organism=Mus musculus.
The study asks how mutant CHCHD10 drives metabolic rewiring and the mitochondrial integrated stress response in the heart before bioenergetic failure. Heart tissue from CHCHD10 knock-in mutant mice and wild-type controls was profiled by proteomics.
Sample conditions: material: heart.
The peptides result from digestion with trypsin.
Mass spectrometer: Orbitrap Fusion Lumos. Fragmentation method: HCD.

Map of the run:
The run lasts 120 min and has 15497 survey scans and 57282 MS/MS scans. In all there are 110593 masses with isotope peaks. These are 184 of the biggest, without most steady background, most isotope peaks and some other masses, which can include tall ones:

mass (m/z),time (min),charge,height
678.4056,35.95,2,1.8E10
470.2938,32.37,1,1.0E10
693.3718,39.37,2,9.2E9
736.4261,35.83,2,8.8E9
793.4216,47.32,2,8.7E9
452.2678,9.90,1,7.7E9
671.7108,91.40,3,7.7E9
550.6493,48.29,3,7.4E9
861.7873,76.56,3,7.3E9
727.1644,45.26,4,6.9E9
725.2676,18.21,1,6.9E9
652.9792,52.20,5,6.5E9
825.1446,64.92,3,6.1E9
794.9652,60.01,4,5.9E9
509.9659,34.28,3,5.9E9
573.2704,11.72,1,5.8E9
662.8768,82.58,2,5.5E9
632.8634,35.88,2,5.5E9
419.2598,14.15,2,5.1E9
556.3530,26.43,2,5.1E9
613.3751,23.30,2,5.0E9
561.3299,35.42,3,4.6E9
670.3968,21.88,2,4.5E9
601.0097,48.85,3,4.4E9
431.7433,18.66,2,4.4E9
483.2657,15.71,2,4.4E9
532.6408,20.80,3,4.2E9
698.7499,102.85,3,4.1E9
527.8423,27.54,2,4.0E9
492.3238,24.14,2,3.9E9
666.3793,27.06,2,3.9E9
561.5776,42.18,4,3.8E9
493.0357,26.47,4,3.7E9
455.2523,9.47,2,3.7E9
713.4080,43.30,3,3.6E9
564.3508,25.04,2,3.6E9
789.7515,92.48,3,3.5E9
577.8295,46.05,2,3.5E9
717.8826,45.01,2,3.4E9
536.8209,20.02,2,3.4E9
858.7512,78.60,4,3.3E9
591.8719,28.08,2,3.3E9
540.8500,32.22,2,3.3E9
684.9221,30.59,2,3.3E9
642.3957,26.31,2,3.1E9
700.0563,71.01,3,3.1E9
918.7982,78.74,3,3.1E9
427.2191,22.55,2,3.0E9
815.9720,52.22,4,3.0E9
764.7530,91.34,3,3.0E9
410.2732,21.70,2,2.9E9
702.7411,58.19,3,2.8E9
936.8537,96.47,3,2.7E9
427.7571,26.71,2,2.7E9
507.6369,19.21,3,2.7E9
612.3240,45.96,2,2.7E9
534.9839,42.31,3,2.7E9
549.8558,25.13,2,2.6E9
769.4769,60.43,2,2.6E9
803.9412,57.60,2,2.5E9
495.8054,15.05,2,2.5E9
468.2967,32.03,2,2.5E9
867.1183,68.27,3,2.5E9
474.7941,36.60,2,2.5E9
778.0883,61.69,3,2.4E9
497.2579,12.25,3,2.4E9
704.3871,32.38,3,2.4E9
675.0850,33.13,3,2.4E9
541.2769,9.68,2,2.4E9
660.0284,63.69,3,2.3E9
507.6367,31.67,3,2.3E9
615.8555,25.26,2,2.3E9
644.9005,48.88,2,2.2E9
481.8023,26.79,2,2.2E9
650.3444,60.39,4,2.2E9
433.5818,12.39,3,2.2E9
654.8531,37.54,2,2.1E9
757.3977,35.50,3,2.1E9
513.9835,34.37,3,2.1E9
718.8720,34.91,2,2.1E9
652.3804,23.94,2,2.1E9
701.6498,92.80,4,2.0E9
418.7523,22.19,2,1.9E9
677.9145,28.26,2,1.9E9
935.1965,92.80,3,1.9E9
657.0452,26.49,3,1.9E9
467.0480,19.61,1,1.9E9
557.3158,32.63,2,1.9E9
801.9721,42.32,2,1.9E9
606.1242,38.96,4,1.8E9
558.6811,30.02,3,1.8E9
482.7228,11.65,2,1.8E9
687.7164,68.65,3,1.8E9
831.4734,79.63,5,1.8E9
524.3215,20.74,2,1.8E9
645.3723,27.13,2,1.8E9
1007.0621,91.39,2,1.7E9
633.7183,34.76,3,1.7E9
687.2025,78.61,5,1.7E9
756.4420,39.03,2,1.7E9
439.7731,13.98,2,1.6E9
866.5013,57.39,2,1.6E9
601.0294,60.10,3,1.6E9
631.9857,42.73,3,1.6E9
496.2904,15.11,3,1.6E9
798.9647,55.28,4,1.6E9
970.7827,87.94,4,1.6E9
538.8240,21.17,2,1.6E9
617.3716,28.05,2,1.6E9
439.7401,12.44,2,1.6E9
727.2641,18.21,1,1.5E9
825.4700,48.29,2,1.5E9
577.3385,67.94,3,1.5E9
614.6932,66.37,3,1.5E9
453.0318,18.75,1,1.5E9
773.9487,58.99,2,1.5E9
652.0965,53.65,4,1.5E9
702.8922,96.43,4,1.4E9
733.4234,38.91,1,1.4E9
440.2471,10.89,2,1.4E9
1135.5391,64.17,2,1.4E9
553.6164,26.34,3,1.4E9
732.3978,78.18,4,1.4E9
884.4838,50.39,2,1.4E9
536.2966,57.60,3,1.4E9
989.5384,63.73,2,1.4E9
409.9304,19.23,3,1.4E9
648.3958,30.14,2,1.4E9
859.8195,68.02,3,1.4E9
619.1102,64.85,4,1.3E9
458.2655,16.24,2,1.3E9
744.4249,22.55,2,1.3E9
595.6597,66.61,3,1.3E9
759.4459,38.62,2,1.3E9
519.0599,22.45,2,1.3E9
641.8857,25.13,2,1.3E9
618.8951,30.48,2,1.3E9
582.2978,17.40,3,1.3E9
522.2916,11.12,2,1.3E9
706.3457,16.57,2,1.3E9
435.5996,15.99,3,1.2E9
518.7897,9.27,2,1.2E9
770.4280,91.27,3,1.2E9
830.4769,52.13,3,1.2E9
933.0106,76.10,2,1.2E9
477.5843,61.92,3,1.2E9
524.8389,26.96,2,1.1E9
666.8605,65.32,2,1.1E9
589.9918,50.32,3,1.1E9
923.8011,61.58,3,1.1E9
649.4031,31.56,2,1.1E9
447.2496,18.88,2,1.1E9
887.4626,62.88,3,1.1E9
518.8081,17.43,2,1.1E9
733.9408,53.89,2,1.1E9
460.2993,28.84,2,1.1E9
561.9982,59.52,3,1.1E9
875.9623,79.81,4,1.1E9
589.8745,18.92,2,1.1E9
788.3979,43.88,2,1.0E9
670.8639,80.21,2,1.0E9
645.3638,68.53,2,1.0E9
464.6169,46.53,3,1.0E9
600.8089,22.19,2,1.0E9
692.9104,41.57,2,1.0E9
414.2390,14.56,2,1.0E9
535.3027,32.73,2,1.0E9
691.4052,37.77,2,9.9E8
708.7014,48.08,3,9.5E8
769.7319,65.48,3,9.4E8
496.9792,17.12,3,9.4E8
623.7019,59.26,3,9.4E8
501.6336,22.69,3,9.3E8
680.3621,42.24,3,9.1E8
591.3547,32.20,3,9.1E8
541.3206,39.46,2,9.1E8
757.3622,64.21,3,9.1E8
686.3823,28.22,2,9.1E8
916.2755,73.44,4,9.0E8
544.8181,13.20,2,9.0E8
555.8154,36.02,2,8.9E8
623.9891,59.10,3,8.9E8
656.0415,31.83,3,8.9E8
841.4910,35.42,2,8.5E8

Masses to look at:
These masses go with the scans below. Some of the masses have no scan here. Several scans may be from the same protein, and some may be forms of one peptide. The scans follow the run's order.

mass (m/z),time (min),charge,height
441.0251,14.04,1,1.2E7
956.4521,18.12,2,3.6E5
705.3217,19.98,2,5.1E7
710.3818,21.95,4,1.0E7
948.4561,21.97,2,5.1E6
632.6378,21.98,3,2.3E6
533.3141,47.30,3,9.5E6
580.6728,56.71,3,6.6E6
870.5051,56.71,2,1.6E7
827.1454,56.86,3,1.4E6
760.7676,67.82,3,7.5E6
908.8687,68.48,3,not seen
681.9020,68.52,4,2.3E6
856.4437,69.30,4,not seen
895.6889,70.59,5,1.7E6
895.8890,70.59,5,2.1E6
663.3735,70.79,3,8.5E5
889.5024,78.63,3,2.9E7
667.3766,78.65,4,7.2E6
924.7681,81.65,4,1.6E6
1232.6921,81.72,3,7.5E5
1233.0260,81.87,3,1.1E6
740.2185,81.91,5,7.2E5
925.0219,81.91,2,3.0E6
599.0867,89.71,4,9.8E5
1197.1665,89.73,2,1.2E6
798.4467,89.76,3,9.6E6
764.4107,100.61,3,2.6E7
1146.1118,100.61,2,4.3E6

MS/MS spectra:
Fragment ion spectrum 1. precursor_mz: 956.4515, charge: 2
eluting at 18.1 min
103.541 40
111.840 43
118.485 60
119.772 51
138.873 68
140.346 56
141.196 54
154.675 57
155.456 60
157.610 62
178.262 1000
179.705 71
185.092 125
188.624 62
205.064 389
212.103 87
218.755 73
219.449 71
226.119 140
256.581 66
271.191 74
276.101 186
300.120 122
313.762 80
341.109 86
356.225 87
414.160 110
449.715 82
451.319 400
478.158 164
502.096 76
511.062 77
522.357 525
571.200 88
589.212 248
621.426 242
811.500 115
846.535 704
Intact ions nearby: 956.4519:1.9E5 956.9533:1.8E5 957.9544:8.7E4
Top hit: M[Oxidation]GASDPSDSSDPQVAK[TMTpro] - 90%
From: Titin (Ttn, A2ASS6)
Annotated peaks:
451.32,y1
522.36,y2
621.43,y3
846.54,y5
205.06,b2
276.10,b3
478.16,b5
212.10,b3-CH4SO
414.16,b5-CH4SO
185.09,int. PS
226.12,int. PQ
300.12,int. SDP
589.21,int. PSDSSD

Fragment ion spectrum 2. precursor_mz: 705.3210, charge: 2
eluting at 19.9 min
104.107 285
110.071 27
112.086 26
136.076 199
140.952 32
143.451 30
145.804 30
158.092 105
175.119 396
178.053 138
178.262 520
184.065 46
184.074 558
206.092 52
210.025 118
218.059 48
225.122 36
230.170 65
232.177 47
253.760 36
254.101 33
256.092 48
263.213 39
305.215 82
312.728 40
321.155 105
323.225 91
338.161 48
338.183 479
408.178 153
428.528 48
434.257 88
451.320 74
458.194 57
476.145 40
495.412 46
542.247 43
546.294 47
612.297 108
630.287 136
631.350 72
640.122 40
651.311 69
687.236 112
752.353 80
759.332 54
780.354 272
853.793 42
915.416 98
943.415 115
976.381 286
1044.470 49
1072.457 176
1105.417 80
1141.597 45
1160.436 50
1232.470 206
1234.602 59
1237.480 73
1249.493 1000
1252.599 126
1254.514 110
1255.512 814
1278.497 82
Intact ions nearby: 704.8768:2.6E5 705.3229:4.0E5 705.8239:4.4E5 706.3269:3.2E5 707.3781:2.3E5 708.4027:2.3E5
Top hit: [TMTpro]-EGC[Carbamidomethyl]EYEYR - 99%
From: Titin (Ttn, A2ASS6)
Annotated peaks:
175.12,y1
338.18,y2
630.29,y4
759.33,y5
976.38,y7
434.26,b1
651.31,b3
780.35,b4
943.42,b5
1072.46,b6
158.09,y1-NH3
321.16,y2-NH3
752.35,a4
915.42,a5
1044.47,a6
112.09,imm(R-NH3)
136.08,imm(Y)
305.22,whole tag

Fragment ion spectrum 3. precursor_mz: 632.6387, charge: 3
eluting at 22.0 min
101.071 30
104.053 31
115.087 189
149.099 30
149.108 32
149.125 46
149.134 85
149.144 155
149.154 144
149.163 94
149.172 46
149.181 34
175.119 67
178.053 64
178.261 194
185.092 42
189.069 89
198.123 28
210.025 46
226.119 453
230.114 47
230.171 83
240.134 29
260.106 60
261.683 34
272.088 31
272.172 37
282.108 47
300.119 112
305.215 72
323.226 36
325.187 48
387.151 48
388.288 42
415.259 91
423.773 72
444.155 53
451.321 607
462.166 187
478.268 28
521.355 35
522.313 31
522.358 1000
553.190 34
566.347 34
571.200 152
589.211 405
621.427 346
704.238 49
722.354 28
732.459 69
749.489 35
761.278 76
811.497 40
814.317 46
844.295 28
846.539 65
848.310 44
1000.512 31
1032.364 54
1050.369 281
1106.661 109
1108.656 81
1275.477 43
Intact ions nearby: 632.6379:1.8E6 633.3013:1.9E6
Relative to scan 1, this peptide measures about 15.99 Da lighter. Shared peaks include that scan's y1, y2, y3 and y5. Shifted by that mass: scan 1's b2 to 189.07, b3 to 260.11, b5 to 462.17.
Top hit: MGASDPSDSSDPQVAK[TMTpro] - 99%
From: Titin (Ttn, A2ASS6)
Annotated peaks:
451.32,y1
522.36,y2
261.68,y2++
621.43,y3
749.49,y4
846.54,y5
423.77,y5++
189.07,b2
260.11,b3
462.17,b5
761.28,b8
848.31,b9
1050.37,b11
1275.48,b13
732.46,y4-NH3
415.26,y5-NH3++
444.16,b5-H2O
1032.36,b11-H2O
185.09,int. PS
198.12,int. PQ-CO
226.12,int. PQ
282.11,int. SDP-H2O
300.12,int. SDP
325.19,int. PQV
387.15,int. SDPS
589.21,int. PSDSSD
101.07,imm(Q)
104.05,imm(M)
305.22,whole tag

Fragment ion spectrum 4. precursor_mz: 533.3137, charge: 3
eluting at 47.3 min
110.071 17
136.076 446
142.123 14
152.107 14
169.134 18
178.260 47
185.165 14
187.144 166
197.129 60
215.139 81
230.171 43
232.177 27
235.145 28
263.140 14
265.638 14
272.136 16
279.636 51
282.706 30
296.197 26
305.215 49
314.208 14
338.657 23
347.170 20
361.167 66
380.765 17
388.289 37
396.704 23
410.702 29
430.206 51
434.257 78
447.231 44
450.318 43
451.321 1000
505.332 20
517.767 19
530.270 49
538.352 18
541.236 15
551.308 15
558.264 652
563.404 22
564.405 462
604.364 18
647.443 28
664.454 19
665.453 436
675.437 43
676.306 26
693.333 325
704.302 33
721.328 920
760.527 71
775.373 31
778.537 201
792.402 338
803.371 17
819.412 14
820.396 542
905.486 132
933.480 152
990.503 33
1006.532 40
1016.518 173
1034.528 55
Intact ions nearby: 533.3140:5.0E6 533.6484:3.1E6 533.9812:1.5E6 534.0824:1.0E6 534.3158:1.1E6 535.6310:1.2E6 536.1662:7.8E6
Top hit: RDTGQYVLTLK[TMTpro] - 99%
From: Titin (Ttn, A2ASS6)
Annotated peaks:
451.32,y1
564.41,y2
282.71,y2++
665.45,y3
778.54,y4
272.14,b2
430.21,b4
558.26,b5
279.64,b5++
721.33,b6
361.17,b6++
820.40,b7
410.70,b7++
933.48,b8
1034.53,b9
517.77,b9++
647.44,y3-H2O
760.53,y4-H2O
380.77,y4-H2O++
541.24,b5-NH3
704.30,b6-NH3
803.37,b7-NH3
1016.52,b9-H2O
530.27,a5
693.33,a6
792.40,a7
905.49,a8
1006.53,a9
187.14,int. LT-CO
197.13,int. LT-H2O
215.14,int. LT
235.15,int. YV-CO
263.14,int. YV
296.20,int. VLT-H2O
314.21,int. VLT
136.08,imm(Y)
305.22,whole tag

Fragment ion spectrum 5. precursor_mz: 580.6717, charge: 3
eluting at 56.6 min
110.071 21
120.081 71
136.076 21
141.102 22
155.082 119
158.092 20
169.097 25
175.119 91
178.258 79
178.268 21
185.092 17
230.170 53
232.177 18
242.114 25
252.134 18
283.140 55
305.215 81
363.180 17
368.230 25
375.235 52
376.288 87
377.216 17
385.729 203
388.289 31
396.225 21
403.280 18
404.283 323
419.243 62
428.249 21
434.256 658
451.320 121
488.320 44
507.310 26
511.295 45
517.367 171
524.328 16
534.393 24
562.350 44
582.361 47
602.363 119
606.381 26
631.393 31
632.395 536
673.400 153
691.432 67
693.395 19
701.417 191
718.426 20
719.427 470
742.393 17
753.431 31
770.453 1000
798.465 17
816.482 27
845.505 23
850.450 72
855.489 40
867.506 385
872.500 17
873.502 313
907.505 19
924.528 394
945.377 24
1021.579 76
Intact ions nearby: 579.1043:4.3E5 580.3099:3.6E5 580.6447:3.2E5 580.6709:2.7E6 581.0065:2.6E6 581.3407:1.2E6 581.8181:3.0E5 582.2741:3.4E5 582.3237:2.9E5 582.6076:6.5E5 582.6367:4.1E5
Top hit: [TMTpro]-VLDSPGPPANITVR - 99%
From: Titin (Ttn, A2ASS6)
Annotated peaks:
175.12,y1
375.24,y3
488.32,y4
602.36,y5
673.40,y6
770.45,y7
385.73,y7++
867.51,y8
434.26,y8++
924.53,y9
1021.58,y10
511.30,y10++
404.28,b1
517.37,b2
632.40,b3
719.43,b4
816.48,b5
873.50,b6
158.09,y1-NH3
753.43,y7-NH3
377.22,y7-NH3++
907.51,y9-NH3
701.42,b4-H2O
798.47,b5-H2O
855.49,b6-H2O
376.29,a1
691.43,a4
845.51,a6
141.10,int. PA-CO
155.08,int. PG
169.10,int. PA
185.09,int. SP
242.11,int. SPG
252.13,int. PGP
283.14,int. PAN
396.23,int. PANI
428.25,int. NITV
305.22,whole tag

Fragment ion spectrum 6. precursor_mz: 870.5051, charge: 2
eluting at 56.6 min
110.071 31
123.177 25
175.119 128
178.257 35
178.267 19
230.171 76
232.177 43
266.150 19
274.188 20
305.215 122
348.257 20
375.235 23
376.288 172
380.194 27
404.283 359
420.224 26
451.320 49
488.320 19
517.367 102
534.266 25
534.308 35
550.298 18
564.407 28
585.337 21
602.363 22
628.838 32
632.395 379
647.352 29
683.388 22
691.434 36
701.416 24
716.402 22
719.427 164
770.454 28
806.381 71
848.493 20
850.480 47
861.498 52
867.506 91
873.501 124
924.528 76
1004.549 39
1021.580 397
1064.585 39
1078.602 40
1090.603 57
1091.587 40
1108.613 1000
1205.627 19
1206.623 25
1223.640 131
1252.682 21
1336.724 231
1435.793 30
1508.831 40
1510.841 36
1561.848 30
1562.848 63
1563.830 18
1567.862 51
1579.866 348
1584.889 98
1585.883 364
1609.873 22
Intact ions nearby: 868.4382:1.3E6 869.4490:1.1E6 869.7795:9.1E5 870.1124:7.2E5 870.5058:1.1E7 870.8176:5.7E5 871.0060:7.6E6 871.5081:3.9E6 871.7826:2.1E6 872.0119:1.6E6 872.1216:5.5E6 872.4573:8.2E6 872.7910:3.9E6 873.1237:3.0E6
Same neutral mass as scan 5, in a different charge state and at about the same time. The peaks in common include that scan's y1, y3, y4, y5, y7, y8, y9 and y10.
Top hit: [TMTpro]-VLDSPGPPANITVR - 99%
From: Titin (Ttn, A2ASS6)
Annotated peaks:
175.12,y1
274.19,y2
375.24,y3
488.32,y4
602.36,y5
770.45,y7
867.51,y8
924.53,y9
1021.58,y10
1108.61,y11
1223.64,y12
1336.72,y13
404.28,b1
517.37,b2
632.40,b3
719.43,b4
873.50,b6
1252.68,b10
585.34,y5-NH3
850.48,y8-NH3
1004.55,y10-NH3
1090.60,y11-H2O
1091.59,y11-NH3
1205.63,y12-H2O
1206.62,y12-NH3
701.42,b4-H2O
376.29,a1
691.43,a4
861.50,prec-H2O++
266.15,int. PPA
380.19,int. PPAN
420.22,int. PGPPA
534.27,int. PGPPAN
305.22,whole tag

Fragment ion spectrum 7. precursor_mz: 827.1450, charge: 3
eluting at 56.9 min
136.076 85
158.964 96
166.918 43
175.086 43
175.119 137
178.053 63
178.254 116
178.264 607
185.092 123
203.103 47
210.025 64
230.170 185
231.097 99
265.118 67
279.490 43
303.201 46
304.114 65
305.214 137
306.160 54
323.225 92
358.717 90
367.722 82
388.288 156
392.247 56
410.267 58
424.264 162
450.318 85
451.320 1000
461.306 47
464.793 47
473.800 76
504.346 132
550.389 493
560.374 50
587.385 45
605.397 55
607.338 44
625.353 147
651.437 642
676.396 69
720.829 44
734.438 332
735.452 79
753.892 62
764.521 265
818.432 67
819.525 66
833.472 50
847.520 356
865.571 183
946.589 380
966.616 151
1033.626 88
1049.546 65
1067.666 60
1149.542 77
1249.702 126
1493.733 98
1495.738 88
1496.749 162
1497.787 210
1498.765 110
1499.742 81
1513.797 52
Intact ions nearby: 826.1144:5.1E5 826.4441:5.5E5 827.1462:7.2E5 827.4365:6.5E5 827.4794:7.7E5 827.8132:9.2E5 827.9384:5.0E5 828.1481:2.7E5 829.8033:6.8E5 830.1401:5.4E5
Top hit: AK[TMTpro]TEIVSTDYTTTLTVK[TMTpro] - 99%
From: Titin (Ttn, A2ASS6)
Annotated peaks:
451.32,y1
550.39,y2
651.44,y3
764.52,y4
865.57,y5
966.62,y6
1067.67,y7
504.35,b2
605.40,b3
303.20,b3++
734.44,b4
367.72,b4++
847.52,b5
424.26,b5++
946.59,b6
473.80,b6++
1033.63,b7
1249.70,b9
625.35,b9++
1513.80,b11
587.39,b3-H2O
358.72,b4-H2O++
464.79,b6-H2O++
819.53,a5
185.09,int. TT-H2O
203.10,int. TT
231.10,int. TE
265.12,int. YT
304.11,int. STD
136.08,imm(Y)
305.21,whole tag

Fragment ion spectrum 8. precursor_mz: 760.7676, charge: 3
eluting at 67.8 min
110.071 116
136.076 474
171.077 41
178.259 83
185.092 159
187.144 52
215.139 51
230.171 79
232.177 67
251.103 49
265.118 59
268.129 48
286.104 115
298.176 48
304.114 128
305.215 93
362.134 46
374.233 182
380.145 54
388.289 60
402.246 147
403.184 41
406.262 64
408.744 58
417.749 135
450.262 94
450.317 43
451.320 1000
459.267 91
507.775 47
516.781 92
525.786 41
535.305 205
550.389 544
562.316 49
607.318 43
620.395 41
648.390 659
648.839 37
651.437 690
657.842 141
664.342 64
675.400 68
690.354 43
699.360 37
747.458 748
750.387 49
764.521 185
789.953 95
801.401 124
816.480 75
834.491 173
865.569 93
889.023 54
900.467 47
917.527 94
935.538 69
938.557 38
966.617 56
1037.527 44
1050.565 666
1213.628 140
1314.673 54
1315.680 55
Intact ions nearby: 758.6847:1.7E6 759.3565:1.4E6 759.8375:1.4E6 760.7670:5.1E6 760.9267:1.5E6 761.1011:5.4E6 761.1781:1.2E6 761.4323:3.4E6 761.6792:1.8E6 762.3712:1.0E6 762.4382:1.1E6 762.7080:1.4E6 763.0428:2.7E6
Relative to scan 7, the neutral mass is about 199.13 Da lighter. Recurring here: scan 7's y1, y2, y3, y4, y5 and y6. Shifted by that mass: scan 7's b3 to 406.26 (b1 here), b4 to 535.31 (b2 here), b5 to 648.39 (b3 here), b6 to 747.46 (b4 here), b7 to 834.49 (b5 here).
Top hit: [TMTpro]-TEIVSTDYTTTLTVK[TMTpro] - 99%
From: Titin (Ttn, A2ASS6)
Annotated peaks:
451.32,y1
550.39,y2
651.44,y3
764.52,y4
865.57,y5
966.62,y6
406.26,b1
535.31,b2
648.39,b3
747.46,b4
834.49,b5
935.54,b6
1050.57,b7
1213.63,b8
1314.67,b9
816.48,b5-H2O
917.53,b6-H2O
620.40,a3
187.14,int. TL-CO
215.14,int. TL
265.12,int. YT
286.10,int. STD-H2O
304.11,int. STD
362.13,int. TDY-H2O
380.15,int. TDY
403.18,int. VSTD
136.08,imm(Y)
305.22,whole tag
1315.68,b9 isotope
Probably mixed in: [TMTpro]-QEILENK[TMTpro]DVVVQHVHFDGLGR (4+), giving y4 402.25, b2 562.32, y6 664.34, b3 675.40, y7 801.40, y8 900.47, y9 1037.53

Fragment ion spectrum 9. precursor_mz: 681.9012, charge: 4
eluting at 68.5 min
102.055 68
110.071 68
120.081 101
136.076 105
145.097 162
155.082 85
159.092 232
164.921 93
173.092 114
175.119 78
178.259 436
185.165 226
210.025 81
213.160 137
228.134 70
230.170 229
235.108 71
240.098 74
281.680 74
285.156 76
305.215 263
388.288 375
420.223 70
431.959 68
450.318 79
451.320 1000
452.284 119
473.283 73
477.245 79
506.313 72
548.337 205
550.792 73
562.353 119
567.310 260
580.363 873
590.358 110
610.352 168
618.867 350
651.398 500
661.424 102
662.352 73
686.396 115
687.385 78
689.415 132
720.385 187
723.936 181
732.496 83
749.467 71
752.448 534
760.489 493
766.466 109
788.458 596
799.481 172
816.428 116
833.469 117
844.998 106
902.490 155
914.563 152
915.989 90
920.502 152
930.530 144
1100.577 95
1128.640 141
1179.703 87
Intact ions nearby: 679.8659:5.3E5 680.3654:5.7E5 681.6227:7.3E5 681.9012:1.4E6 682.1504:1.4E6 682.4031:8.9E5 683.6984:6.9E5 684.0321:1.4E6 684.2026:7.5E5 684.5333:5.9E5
Top hit: VLDK[TMTpro]PGPPAGPLEINGLTAEK[TMTpro] - 99%
From: Titin (Ttn, A2ASS6)
Annotated peaks:
451.32,y1
580.36,y2
651.40,y3
752.45,y4
213.16,b2
760.49,b4
914.56,b6
506.31,b7++
1179.70,b9
590.36,b9++
618.87,b10++
723.94,b12++
788.46,b13++
845.00,b14++
930.53,b16++
562.35,y2-H2O
281.68,y2-H2O++
610.35,b10-NH3++
1128.64,b20-H2O++
185.17,a2
732.50,a4
145.10,int. TA-CO
155.08,int. PG
173.09,int. TA
228.13,int. IN
285.16,int. ING
420.22,int. PGPPA
477.25,int. PGPPAG
548.34,int. DK[TMTpro]
567.31,int. PLEIN
661.42,int. LDK[TMTpro]
102.06,imm(E)
305.22,whole tag

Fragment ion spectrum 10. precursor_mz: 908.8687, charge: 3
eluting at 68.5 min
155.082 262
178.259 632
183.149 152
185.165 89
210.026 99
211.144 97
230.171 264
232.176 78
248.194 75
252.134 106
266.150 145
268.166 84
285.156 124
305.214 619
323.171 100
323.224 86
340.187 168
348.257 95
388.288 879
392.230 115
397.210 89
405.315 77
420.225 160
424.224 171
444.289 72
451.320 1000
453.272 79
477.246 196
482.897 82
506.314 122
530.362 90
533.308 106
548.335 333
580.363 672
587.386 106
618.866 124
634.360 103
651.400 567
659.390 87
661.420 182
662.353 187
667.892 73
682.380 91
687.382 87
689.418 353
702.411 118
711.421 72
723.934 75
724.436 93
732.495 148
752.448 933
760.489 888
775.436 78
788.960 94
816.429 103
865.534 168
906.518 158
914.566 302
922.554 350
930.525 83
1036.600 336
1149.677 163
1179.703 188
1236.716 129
Same neutral mass as scan 9, at another charge and at about the same time. The peaks in common include scan 9's b9, b10++, b12++, b16++, y1, y2, y3 and y4.
Top hit: VLDK[TMTpro]PGPPAGPLEINGLTAEK[TMTpro] - 99%
From: Titin (Ttn, A2ASS6)
Annotated peaks:
451.32,y1
580.36,y2
651.40,y3
752.45,y4
865.53,y5
922.55,y6
1036.60,y7
1149.68,y8
760.49,b4
914.57,b6
506.31,b7++
1179.70,b9
1236.72,b10
618.87,b10++
723.93,b12++
930.53,b16++
453.27,y6-NH3++
185.17,a2
732.50,a4
155.08,int. PG
183.15,int. PL-CO
211.14,int. PL
252.13,int. PGP
266.15,int. PPA
268.17,int. GPL
285.16,int. ING
323.17,int. GPPA
340.19,int. PLE
397.21,int. GPLE
420.23,int. PGPPA
477.25,int. PGPPAG
530.36,int. K[TMTpro]P
533.31,int. PPAGPL
548.34,int. DK[TMTpro]
587.39,int. K[TMTpro]PG
661.42,int. LDK[TMTpro]
702.41,int. DK[TMTpro]PG
305.21,whole tag
724.44,b12++ isotope

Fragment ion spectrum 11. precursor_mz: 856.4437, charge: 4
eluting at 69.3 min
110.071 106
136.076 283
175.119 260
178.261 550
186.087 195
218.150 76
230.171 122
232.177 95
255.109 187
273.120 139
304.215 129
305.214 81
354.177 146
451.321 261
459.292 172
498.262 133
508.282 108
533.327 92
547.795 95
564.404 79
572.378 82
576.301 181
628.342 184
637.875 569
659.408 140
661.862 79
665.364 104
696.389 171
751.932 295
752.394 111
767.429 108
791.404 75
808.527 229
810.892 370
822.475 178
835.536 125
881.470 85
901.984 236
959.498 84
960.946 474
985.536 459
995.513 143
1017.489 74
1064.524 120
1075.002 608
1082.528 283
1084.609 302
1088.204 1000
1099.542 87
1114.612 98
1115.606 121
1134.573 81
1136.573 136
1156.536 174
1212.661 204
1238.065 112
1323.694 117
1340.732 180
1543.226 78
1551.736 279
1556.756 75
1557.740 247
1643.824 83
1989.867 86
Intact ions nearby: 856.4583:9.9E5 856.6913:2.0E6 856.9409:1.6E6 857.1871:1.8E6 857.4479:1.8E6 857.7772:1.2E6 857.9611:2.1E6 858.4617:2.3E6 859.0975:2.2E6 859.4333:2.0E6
Top hit: [TMTpro]-C[Carbamidomethyl]SLSWGRPQEDGGADIDYYIVEK[TMTpro]R - 99%
From: Titin (Ttn, A2ASS6)
Annotated peaks:
175.12,y1
304.22,y2++
835.54,y4
637.88,y7++
751.93,y9++
901.98,y13++
959.50,y14++
1136.57,y17++
665.36,b3
752.39,b4
576.30,b7++
810.89,b11++
960.95,b15++
1017.49,b16++
1075.00,b17++
1156.54,b18++
1238.07,b19++
1134.57,b7-NH3
186.09,int. GGA
136.08,imm(Y)
305.21,whole tag

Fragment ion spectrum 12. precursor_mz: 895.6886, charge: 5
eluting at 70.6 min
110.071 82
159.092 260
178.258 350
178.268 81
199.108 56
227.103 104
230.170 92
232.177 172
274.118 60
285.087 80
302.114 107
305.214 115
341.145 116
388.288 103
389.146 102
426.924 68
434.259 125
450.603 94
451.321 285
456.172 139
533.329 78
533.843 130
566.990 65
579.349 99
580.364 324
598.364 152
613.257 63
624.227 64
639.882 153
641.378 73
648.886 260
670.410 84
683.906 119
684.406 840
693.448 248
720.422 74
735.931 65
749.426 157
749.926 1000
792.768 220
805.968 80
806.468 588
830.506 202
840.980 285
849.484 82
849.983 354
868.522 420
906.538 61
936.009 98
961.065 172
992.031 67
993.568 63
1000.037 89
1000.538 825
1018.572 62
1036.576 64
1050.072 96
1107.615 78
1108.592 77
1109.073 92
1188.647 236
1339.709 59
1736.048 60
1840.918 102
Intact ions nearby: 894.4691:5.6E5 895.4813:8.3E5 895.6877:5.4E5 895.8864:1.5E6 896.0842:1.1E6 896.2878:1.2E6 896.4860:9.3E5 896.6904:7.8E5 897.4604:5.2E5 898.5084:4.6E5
Top hit: [TMTpro]-EVTK[TMTpro]ETAMLSWDVPENDGGAPVK[TMTpro]NYHIEK[TMTpro] - 99%
From: Titin (Ttn, A2ASS6)
Annotated peaks:
451.32,y1
580.36,y2
693.45,y3
830.51,y4
993.57,y5
1107.62,y6
1736.05,y9
868.52,y9++
579.35,y9+++
961.07,y12++
1018.57,y13++
1188.65,y16++
792.77,y16+++
434.26,b1
533.33,b2
533.84,b4++
598.36,b5++
648.89,b6++
684.41,b7++
749.93,b8++
806.47,b9++
849.98,b10++
1000.54,b12++
1050.07,b13++
639.88,b6-H2O++
840.98,b10-H2O++
992.03,b12-NH3++
199.11,int. PE-CO
227.10,int. PE
274.12,int. SW
302.11,int. WD
341.15,int. PEN
389.15,int. SWD
456.17,int. PEND
906.54,int. PVK[TMTpro]NY
110.07,imm(H)
159.09,imm(W)
305.21,whole tag

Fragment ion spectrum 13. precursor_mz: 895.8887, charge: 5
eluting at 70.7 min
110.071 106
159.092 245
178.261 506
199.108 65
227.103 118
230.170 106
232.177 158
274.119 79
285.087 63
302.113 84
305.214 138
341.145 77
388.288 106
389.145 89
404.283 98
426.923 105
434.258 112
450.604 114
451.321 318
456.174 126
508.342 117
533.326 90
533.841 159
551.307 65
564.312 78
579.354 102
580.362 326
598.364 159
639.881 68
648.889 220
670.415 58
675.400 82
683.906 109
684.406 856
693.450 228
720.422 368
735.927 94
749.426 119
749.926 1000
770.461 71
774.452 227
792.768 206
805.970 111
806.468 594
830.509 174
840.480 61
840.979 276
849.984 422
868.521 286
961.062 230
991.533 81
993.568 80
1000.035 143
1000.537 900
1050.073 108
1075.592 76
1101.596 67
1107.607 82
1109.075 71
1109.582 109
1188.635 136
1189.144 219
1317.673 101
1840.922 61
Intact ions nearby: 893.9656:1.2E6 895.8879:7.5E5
Top hit: [TMTpro]-EVTK[TMTpro]ETAMLSWDVPENDGGAPVK[TMTpro]NYHIEK[TMTpro] with an M+1 precursor - 95%
From: Titin (Ttn, A2ASS6)
Annotated peaks:
451.32,y1
580.36,y2
693.45,y3
830.51,y4
993.57,y5
1107.61,y6
770.46,y7++
868.52,y9++
579.35,y9+++
961.06,y12++
1075.59,y14++
1188.64,y16++
792.77,y16+++
434.26,b1
533.33,b2
533.84,b4++
598.36,b5++
648.89,b6++
684.41,b7++
749.93,b8++
806.47,b9++
849.98,b10++
1000.54,b12++
1050.07,b13++
639.88,b6-H2O++
675.40,b7-H2O++
840.98,b10-H2O++
991.53,b12-H2O++
199.11,int. PE-CO
227.10,int. PE
274.12,int. SW
302.11,int. WD
341.15,int. PEN
389.15,int. SWD
456.17,int. PEND
110.07,imm(H)
159.09,imm(W)
305.21,whole tag
1189.14,y16++ isotope

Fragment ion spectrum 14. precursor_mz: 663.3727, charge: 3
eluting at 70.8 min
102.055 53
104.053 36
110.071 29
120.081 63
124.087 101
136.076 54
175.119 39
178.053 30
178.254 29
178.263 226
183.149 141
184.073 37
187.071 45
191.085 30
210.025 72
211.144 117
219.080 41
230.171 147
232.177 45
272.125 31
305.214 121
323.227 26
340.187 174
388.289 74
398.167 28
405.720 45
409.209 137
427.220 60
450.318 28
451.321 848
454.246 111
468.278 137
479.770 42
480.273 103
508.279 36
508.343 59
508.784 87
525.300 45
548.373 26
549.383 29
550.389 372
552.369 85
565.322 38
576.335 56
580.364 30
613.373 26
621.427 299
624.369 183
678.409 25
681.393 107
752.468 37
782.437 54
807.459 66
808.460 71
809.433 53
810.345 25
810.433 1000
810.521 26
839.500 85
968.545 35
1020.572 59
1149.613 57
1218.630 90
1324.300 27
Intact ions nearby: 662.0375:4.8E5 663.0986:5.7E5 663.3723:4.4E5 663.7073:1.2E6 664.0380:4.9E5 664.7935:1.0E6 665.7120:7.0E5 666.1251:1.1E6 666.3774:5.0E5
Top hit: [TMTpro]-YGVGEPLESMAVK[TMTpro] - 99%
From: Titin (Ttn, A2ASS6)
Annotated peaks:
451.32,y1
550.39,y2
621.43,y3
752.47,y4
839.50,y5
968.55,y6
468.28,b1
525.30,b2
624.37,b3
681.39,b4
810.43,b5
1020.57,b7
1149.61,b8
1218.63,b9-H2O
782.44,a5
183.15,int. PL-CO
187.07,int. GE
191.09,int. SM-CO
211.14,int. PL
219.08,int. SM
340.19,int. EPL
427.22,int. PLES
102.06,imm(E)
104.05,imm(M)
136.08,imm(Y)
305.21,whole tag

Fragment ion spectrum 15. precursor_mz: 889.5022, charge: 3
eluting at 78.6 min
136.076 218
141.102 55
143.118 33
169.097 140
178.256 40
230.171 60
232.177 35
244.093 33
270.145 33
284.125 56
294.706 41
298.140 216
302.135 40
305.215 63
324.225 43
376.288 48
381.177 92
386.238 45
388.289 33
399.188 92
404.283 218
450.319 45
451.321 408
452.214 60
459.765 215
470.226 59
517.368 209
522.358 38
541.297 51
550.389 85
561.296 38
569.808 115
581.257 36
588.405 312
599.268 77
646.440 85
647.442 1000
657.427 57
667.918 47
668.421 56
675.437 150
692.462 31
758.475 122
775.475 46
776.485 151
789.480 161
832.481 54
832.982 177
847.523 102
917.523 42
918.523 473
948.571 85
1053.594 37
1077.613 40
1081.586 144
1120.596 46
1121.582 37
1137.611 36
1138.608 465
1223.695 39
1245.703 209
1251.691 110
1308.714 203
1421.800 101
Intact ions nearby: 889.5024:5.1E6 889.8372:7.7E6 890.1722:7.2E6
Top hit: [TMTpro]-VLASNEYGIGLPAETAEPVK[TMTpro] - 99%
From: Titin (Ttn, A2ASS6)
Annotated peaks:
451.32,y1
550.39,y2
647.44,y3
324.23,y3++
776.49,y4
847.52,y5
948.57,y6
1077.61,y7
1245.70,y9
404.28,b1
517.37,b2
588.41,b3
675.44,b4
789.48,b5
918.52,b6
1081.59,b7
1138.61,b8
1251.69,b9
1308.71,b10
1421.80,b11
758.48,y4-H2O
657.43,b4-H2O
1120.60,b8-H2O
1121.58,b8-NH3
376.29,a1
1053.59,a7
1223.70,a9
141.10,int. PA-CO
169.10,int. PA
244.09,int. NE
284.13,int. AET-H2O
298.14,int. PAE
302.14,int. AET
399.19,int. PAET
470.23,int. PAETA
599.27,int. PAETAE
136.08,imm(Y)
305.22,whole tag

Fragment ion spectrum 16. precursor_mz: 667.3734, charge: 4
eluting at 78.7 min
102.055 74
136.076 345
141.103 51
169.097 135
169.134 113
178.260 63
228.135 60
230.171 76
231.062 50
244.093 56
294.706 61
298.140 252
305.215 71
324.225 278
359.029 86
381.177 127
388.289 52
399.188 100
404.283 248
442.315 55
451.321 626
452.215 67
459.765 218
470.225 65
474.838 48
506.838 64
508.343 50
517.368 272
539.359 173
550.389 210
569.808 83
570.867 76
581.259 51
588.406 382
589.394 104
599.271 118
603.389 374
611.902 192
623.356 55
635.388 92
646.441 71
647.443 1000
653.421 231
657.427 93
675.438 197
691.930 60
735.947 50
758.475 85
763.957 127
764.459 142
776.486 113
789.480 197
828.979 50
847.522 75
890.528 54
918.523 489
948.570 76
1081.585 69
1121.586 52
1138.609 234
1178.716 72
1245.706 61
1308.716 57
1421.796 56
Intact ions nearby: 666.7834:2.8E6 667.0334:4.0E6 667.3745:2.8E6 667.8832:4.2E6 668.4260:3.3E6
The same neutral mass as scan 15, in a different charge state and at about the same time. The peaks in common include that scan's y1, y2, y3, y3++, y4, y5, y6 and y9.
Top hit: [TMTpro]-VLASNEYGIGLPAETAEPVK[TMTpro] - 90%
From: Titin (Ttn, A2ASS6)
Annotated peaks:
451.32,y1
550.39,y2
647.44,y3
324.23,y3++
776.49,y4
847.52,y5
948.57,y6
1245.71,y9
623.36,y9++
404.28,b1
517.37,b2
588.41,b3
675.44,b4
789.48,b5
918.52,b6
1081.59,b7
1138.61,b8
1308.72,b10
1421.80,b11
758.48,y4-H2O
657.43,b4-H2O
1121.59,b8-NH3
890.53,a6
141.10,int. PA-CO
169.10,int. PA
228.14,int. GIG
244.09,int. NE
298.14,int. PAE
399.19,int. PAET
470.23,int. PAETA
599.27,int. PAETAE
102.06,imm(E)
136.08,imm(Y)
305.22,whole tag

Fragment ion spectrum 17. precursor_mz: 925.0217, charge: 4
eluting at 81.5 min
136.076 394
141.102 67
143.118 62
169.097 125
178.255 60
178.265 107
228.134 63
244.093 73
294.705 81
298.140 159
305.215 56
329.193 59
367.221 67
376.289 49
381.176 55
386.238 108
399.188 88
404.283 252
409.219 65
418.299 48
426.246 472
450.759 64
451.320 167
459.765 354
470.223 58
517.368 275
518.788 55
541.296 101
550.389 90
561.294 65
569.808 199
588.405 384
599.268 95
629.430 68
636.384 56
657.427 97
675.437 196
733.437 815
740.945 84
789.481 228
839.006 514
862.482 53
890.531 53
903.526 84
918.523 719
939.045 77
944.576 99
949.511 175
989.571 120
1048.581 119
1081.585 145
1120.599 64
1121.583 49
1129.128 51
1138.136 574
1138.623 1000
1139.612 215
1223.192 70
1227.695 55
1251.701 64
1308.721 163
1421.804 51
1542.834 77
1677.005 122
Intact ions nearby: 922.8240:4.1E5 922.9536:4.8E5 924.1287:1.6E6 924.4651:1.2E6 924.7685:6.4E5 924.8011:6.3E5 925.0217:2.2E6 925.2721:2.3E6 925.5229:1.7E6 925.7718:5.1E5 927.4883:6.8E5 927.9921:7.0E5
Top hit: [TMTpro]-VLASNEYGIGLPAETAEPVK[TMTpro]VSEPPLPPGR with an M+1 precursor - 99%
From: Titin (Ttn, A2ASS6)
Annotated peaks:
329.19,y3
426.25,y4
636.38,y6
733.44,y7
367.22,y7++
862.48,y8
949.51,y9
1048.58,y10
740.95,y11++
1677.01,y13
839.01,y13++
903.53,y14++
939.05,y15++
989.57,y16++
1138.14,y19++
1223.19,y21++
404.28,b1
517.37,b2
588.41,b3
675.44,b4
789.48,b5
918.52,b6
1081.59,b7
1251.70,b9
1308.72,b10
1421.80,b11
409.22,y4-NH3
1129.13,y19-H2O++
657.43,b4-H2O
1120.60,b8-H2O
1121.58,b8-NH3
376.29,a1
890.53,a6
141.10,int. PA-CO
169.10,int. PA
228.13,int. GIG
244.09,int. NE
298.14,int. PAE
399.19,int. PAET
470.22,int. PAETA
599.27,int. PAETAE
629.43,int. PVK[TMTpro]
944.58,int. PVK[TMTpro]VSE
136.08,imm(Y)
305.22,whole tag

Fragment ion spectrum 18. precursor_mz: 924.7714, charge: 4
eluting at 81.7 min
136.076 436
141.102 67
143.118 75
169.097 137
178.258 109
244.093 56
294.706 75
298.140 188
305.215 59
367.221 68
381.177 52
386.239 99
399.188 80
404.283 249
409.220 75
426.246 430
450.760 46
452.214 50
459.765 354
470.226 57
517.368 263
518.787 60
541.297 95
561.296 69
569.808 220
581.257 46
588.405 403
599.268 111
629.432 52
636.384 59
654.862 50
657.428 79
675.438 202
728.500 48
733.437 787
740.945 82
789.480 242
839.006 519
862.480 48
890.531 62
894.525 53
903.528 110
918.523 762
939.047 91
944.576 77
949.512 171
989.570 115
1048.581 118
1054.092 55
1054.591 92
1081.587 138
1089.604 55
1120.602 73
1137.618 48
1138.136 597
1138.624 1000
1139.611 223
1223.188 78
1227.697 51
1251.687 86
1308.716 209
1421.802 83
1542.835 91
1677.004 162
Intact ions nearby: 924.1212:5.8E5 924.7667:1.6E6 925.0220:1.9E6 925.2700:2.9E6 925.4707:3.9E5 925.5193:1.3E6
Relative to scan 15, the neutral mass is about 1029.57 Da heavier. Shared peaks include scan 15's b3, b4, b5, b6, b7, b9, b10 and b11. Shifted by that mass, divided by the ion's charge: that scan's y3 to 1677.00 (y13 here), y3++ to 839.01 (y13++ here).
Top hit: [TMTpro]-VLASNEYGIGLPAETAEPVK[TMTpro]VSEPPLPPGR - 99%
From: Titin (Ttn, A2ASS6)
Annotated peaks:
426.25,y4
636.38,y6
733.44,y7
367.22,y7++
862.48,y8
949.51,y9
1048.58,y10
740.95,y11++
1677.00,y13
839.01,y13++
903.53,y14++
939.05,y15++
989.57,y16++
1054.09,y17++
1089.60,y18++
1138.14,y19++
1223.19,y21++
404.28,b1
517.37,b2
588.41,b3
675.44,b4
789.48,b5
918.52,b6
1081.59,b7
1251.69,b9
1308.72,b10
1421.80,b11
409.22,y4-NH3
894.53,y14-H2O++
657.43,b4-H2O
1120.60,b8-H2O
890.53,a6
141.10,int. PA-CO
169.10,int. PA
244.09,int. NE
298.14,int. PAE
399.19,int. PAET
470.23,int. PAETA
599.27,int. PAETAE
629.43,int. PVK[TMTpro]
728.50,int. PVK[TMTpro]V
944.58,int. PVK[TMTpro]VSE
136.08,imm(Y)
305.22,whole tag
1054.59,y17++ isotope

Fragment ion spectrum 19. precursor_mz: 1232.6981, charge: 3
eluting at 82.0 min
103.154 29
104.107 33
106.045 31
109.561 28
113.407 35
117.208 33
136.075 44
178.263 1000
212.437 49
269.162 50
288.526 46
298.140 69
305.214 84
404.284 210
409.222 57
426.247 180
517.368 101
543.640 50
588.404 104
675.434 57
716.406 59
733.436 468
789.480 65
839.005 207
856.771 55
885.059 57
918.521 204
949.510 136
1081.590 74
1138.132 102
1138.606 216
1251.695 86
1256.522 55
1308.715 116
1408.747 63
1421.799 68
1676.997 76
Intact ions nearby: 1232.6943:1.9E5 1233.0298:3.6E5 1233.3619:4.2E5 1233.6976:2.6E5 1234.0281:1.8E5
Same neutral mass as scan 18, at another charge and at about the same time. Shared peaks include scan 18's b10, b11, y4, y7, y9, y13, y13++ and y19++.
Top hit: [TMTpro]-VLASNEYGIGLPAETAEPVK[TMTpro]VSEPPLPPGR - 90%
From: Titin (Ttn, A2ASS6)
Annotated peaks:
426.25,y4
733.44,y7
949.51,y9
1677.00,y13
839.01,y13++
1138.13,y19++
404.28,b1
517.37,b2
588.40,b3
675.43,b4
789.48,b5
918.52,b6
1081.59,b7
1138.61,b8
1251.70,b9
1308.72,b10
1421.80,b11
409.22,y4-NH3
716.41,y7-NH3
298.14,int. PAE
136.08,imm(Y)
305.21,whole tag

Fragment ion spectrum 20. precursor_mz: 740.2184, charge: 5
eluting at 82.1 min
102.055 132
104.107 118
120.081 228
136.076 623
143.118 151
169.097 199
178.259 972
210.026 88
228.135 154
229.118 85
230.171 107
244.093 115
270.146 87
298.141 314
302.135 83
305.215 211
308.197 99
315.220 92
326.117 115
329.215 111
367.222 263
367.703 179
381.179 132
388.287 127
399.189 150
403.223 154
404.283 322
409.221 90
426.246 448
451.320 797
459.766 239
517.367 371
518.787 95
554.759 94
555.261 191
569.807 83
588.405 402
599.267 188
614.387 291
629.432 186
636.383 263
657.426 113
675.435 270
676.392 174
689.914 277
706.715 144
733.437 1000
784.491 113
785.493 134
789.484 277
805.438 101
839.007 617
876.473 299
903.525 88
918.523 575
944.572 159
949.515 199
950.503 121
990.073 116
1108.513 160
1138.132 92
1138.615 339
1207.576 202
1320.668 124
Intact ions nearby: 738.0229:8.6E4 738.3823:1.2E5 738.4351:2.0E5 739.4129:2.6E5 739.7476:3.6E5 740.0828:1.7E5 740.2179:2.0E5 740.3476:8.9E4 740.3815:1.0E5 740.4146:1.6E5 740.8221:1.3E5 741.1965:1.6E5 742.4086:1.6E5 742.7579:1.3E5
Top hit: [TMTpro]-VLASNEYGIGLPAETAEPVK[TMTpro]VSEPPLPPGR with an M+1 precursor - 90%
From: Titin (Ttn, A2ASS6)
Annotated peaks:
426.25,y4
636.38,y6
733.44,y7
367.22,y7++
949.52,y9
839.01,y13++
903.53,y14++
1138.13,y19++
404.28,b1
517.37,b2
588.41,b3
675.44,b4
789.48,b5
918.52,b6
1138.62,b8
409.22,y4-NH3
657.43,b4-H2O
169.10,int. PA
228.14,int. GIG
244.09,int. NE
298.14,int. PAE
302.14,int. AET
308.20,int. PPL
399.19,int. PAET
599.27,int. PAETAE
629.43,int. PVK[TMTpro]
944.57,int. PVK[TMTpro]VSE
102.06,imm(E)
136.08,imm(Y)
305.22,whole tag

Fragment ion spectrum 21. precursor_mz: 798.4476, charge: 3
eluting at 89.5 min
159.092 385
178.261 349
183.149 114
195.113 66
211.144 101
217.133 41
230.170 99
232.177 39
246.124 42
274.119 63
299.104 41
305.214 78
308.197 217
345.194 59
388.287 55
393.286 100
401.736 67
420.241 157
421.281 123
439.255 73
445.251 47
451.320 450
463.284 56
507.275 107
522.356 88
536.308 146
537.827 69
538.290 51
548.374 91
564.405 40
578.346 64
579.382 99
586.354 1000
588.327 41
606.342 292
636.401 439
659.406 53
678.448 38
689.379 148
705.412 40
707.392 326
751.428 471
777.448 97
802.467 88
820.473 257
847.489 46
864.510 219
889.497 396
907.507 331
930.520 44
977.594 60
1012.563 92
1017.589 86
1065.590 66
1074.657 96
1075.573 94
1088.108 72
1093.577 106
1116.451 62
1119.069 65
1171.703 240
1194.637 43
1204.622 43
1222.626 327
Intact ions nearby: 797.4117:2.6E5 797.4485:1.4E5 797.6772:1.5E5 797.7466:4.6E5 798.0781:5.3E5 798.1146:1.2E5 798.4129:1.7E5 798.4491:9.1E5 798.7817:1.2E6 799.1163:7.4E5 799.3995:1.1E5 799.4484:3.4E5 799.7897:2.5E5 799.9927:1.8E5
Top hit: [TMTpro]-DSVTLSWEPPLIDGGAK[TMTpro] - 99%
From: Titin (Ttn, A2ASS6)
Annotated peaks:
451.32,y1
522.36,y2
579.38,y3
636.40,y4
751.43,y5
864.51,y6
977.59,y7
1074.66,y8
537.83,y8++
1171.70,y9
586.35,y9++
420.24,b1
507.28,b2
606.34,b3
707.39,b4
820.47,b5
907.51,b6
1093.58,b7
1222.63,b8
847.49,y6-NH3
588.33,b3-H2O
689.38,b4-H2O
802.47,b5-H2O
889.50,b6-H2O
1075.57,b7-H2O
1204.62,b8-H2O
578.35,a3
1065.59,a7
1194.64,a8
183.15,int. PL-CO
195.11,int. PP
211.14,int. PL
246.12,int. SW-CO
274.12,int. SW
308.20,int. PPL
421.28,int. PPLI
439.26,int. PLID
536.31,int. PPLID
159.09,imm(W)
305.21,whole tag

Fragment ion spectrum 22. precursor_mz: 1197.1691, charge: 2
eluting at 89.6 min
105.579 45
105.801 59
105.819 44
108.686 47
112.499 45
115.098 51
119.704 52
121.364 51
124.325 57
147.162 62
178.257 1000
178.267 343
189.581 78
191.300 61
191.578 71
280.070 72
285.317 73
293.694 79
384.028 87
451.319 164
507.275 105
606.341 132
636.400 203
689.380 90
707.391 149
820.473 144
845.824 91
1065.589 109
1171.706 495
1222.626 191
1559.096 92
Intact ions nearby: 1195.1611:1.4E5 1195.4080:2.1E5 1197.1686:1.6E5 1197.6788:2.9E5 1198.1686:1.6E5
The same neutral mass as scan 21, at another charge and at about the same time. The peaks in common include that scan's b2, b3, b4, b5, b8, y1, y4 and y9.
Top hit: [TMTpro]-DSVTLSWEPPLIDGGAK[TMTpro] - 90%
From: Titin (Ttn, A2ASS6)
Annotated peaks:
451.32,y1
636.40,y4
1171.71,y9
507.28,b2
606.34,b3
707.39,b4
820.47,b5
1222.63,b8
689.38,b4-H2O

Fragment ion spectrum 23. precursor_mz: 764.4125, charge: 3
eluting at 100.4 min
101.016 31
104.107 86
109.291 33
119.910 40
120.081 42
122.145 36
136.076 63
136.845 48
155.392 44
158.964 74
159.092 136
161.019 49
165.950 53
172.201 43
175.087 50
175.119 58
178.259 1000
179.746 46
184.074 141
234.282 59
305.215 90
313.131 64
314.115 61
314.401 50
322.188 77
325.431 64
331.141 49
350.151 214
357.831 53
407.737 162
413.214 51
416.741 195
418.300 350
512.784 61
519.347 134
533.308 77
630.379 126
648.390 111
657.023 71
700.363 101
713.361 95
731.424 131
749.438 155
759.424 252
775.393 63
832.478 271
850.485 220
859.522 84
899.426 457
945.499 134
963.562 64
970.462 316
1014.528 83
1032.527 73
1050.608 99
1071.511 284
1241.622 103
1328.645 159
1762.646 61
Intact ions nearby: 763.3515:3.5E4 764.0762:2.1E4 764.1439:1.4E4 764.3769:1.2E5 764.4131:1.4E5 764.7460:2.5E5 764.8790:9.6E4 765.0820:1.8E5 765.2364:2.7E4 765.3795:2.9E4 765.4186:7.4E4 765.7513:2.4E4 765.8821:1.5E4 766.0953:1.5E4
Top hit: [TMTpro]-TLETTISGLTAGEEYVFR - 95%
From: Titin (Ttn, A2ASS6)
Annotated peaks:
175.12,y1
322.19,y2
713.36,y5
899.43,y7
970.46,y8
1071.51,y9
1241.62,y11
1328.65,y12
519.35,b2
648.39,b3
749.44,b4
850.49,b5
963.56,b6
1050.61,b7
630.38,b3-H2O
731.42,b4-H2O
832.48,b5-H2O
120.08,imm(F)
136.08,imm(Y)
305.22,whole tag

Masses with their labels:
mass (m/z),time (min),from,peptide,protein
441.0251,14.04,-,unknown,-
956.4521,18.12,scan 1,M[Oxidation]GASDPSDSSDPQVAK[TMTpro],Ttn
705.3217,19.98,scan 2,[TMTpro]-EGC[Carbamidomethyl]EYEYR,Ttn
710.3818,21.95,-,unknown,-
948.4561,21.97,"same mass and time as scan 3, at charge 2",MGASDPSDSSDPQVAK[TMTpro],Ttn
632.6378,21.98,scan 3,MGASDPSDSSDPQVAK[TMTpro],Ttn
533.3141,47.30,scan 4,RDTGQYVLTLK[TMTpro],Ttn
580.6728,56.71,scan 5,[TMTpro]-VLDSPGPPANITVR,Ttn
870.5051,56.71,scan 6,[TMTpro]-VLDSPGPPANITVR,Ttn
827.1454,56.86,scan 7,AK[TMTpro]TEIVSTDYTTTLTVK[TMTpro],Ttn
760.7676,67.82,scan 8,[TMTpro]-TEIVSTDYTTTLTVK[TMTpro],Ttn
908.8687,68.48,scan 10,VLDK[TMTpro]PGPPAGPLEINGLTAEK[TMTpro],Ttn
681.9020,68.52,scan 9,VLDK[TMTpro]PGPPAGPLEINGLTAEK[TMTpro],Ttn
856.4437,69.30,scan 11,[TMTpro]-C[Carbamidomethyl]SLSWGRPQEDGGADIDYYIVEK[TMTpro]R,Ttn
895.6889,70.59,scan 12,[TMTpro]-EVTK[TMTpro]ETAMLSWDVPENDGGAPVK[TMTpro]NYHIEK[TMTpro],Ttn
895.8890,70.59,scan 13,[TMTpro]-EVTK[TMTpro]ETAMLSWDVPENDGGAPVK[TMTpro]NYHIEK[TMTpro] with an M+1 precursor,Ttn
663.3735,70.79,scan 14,[TMTpro]-YGVGEPLESMAVK[TMTpro],Ttn
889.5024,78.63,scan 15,[TMTpro]-VLASNEYGIGLPAETAEPVK[TMTpro],Ttn
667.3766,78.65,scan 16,[TMTpro]-VLASNEYGIGLPAETAEPVK[TMTpro],Ttn
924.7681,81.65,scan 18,[TMTpro]-VLASNEYGIGLPAETAEPVK[TMTpro]VSEPPLPPGR,Ttn
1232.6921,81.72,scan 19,[TMTpro]-VLASNEYGIGLPAETAEPVK[TMTpro]VSEPPLPPGR,Ttn
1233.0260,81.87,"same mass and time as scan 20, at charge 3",[TMTpro]-VLASNEYGIGLPAETAEPVK[TMTpro]VSEPPLPPGR with an M+1 precursor,Ttn
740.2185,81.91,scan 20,[TMTpro]-VLASNEYGIGLPAETAEPVK[TMTpro]VSEPPLPPGR with an M+1 precursor,Ttn
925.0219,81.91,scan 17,[TMTpro]-VLASNEYGIGLPAETAEPVK[TMTpro]VSEPPLPPGR with an M+1 precursor,Ttn
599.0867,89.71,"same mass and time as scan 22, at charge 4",[TMTpro]-DSVTLSWEPPLIDGGAK[TMTpro],Ttn
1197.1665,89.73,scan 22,[TMTpro]-DSVTLSWEPPLIDGGAK[TMTpro],Ttn
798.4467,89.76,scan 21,[TMTpro]-DSVTLSWEPPLIDGGAK[TMTpro],Ttn
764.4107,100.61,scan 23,[TMTpro]-TLETTISGLTAGEEYVFR,Ttn
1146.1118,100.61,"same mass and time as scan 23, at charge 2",[TMTpro]-TLETTISGLTAGEEYVFR,Ttn

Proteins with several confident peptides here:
- Scans 1, 2, 3, 4, 5, 6, 7, 8, 9, 10, 11, 12, 13, 14, 15, 16, 17, 18, 19, 20, 21, 22 and 23: 14 peptides of Titin (Ttn, A2ASS6). These scans cover residues 27002-27018, 27061-27090, 27139-27156, 27623-27639, 27644-27654, 27668-27712, 27752-27764, 27838-27845, 27952-27967 and 28063-28105 of its 35213 residues.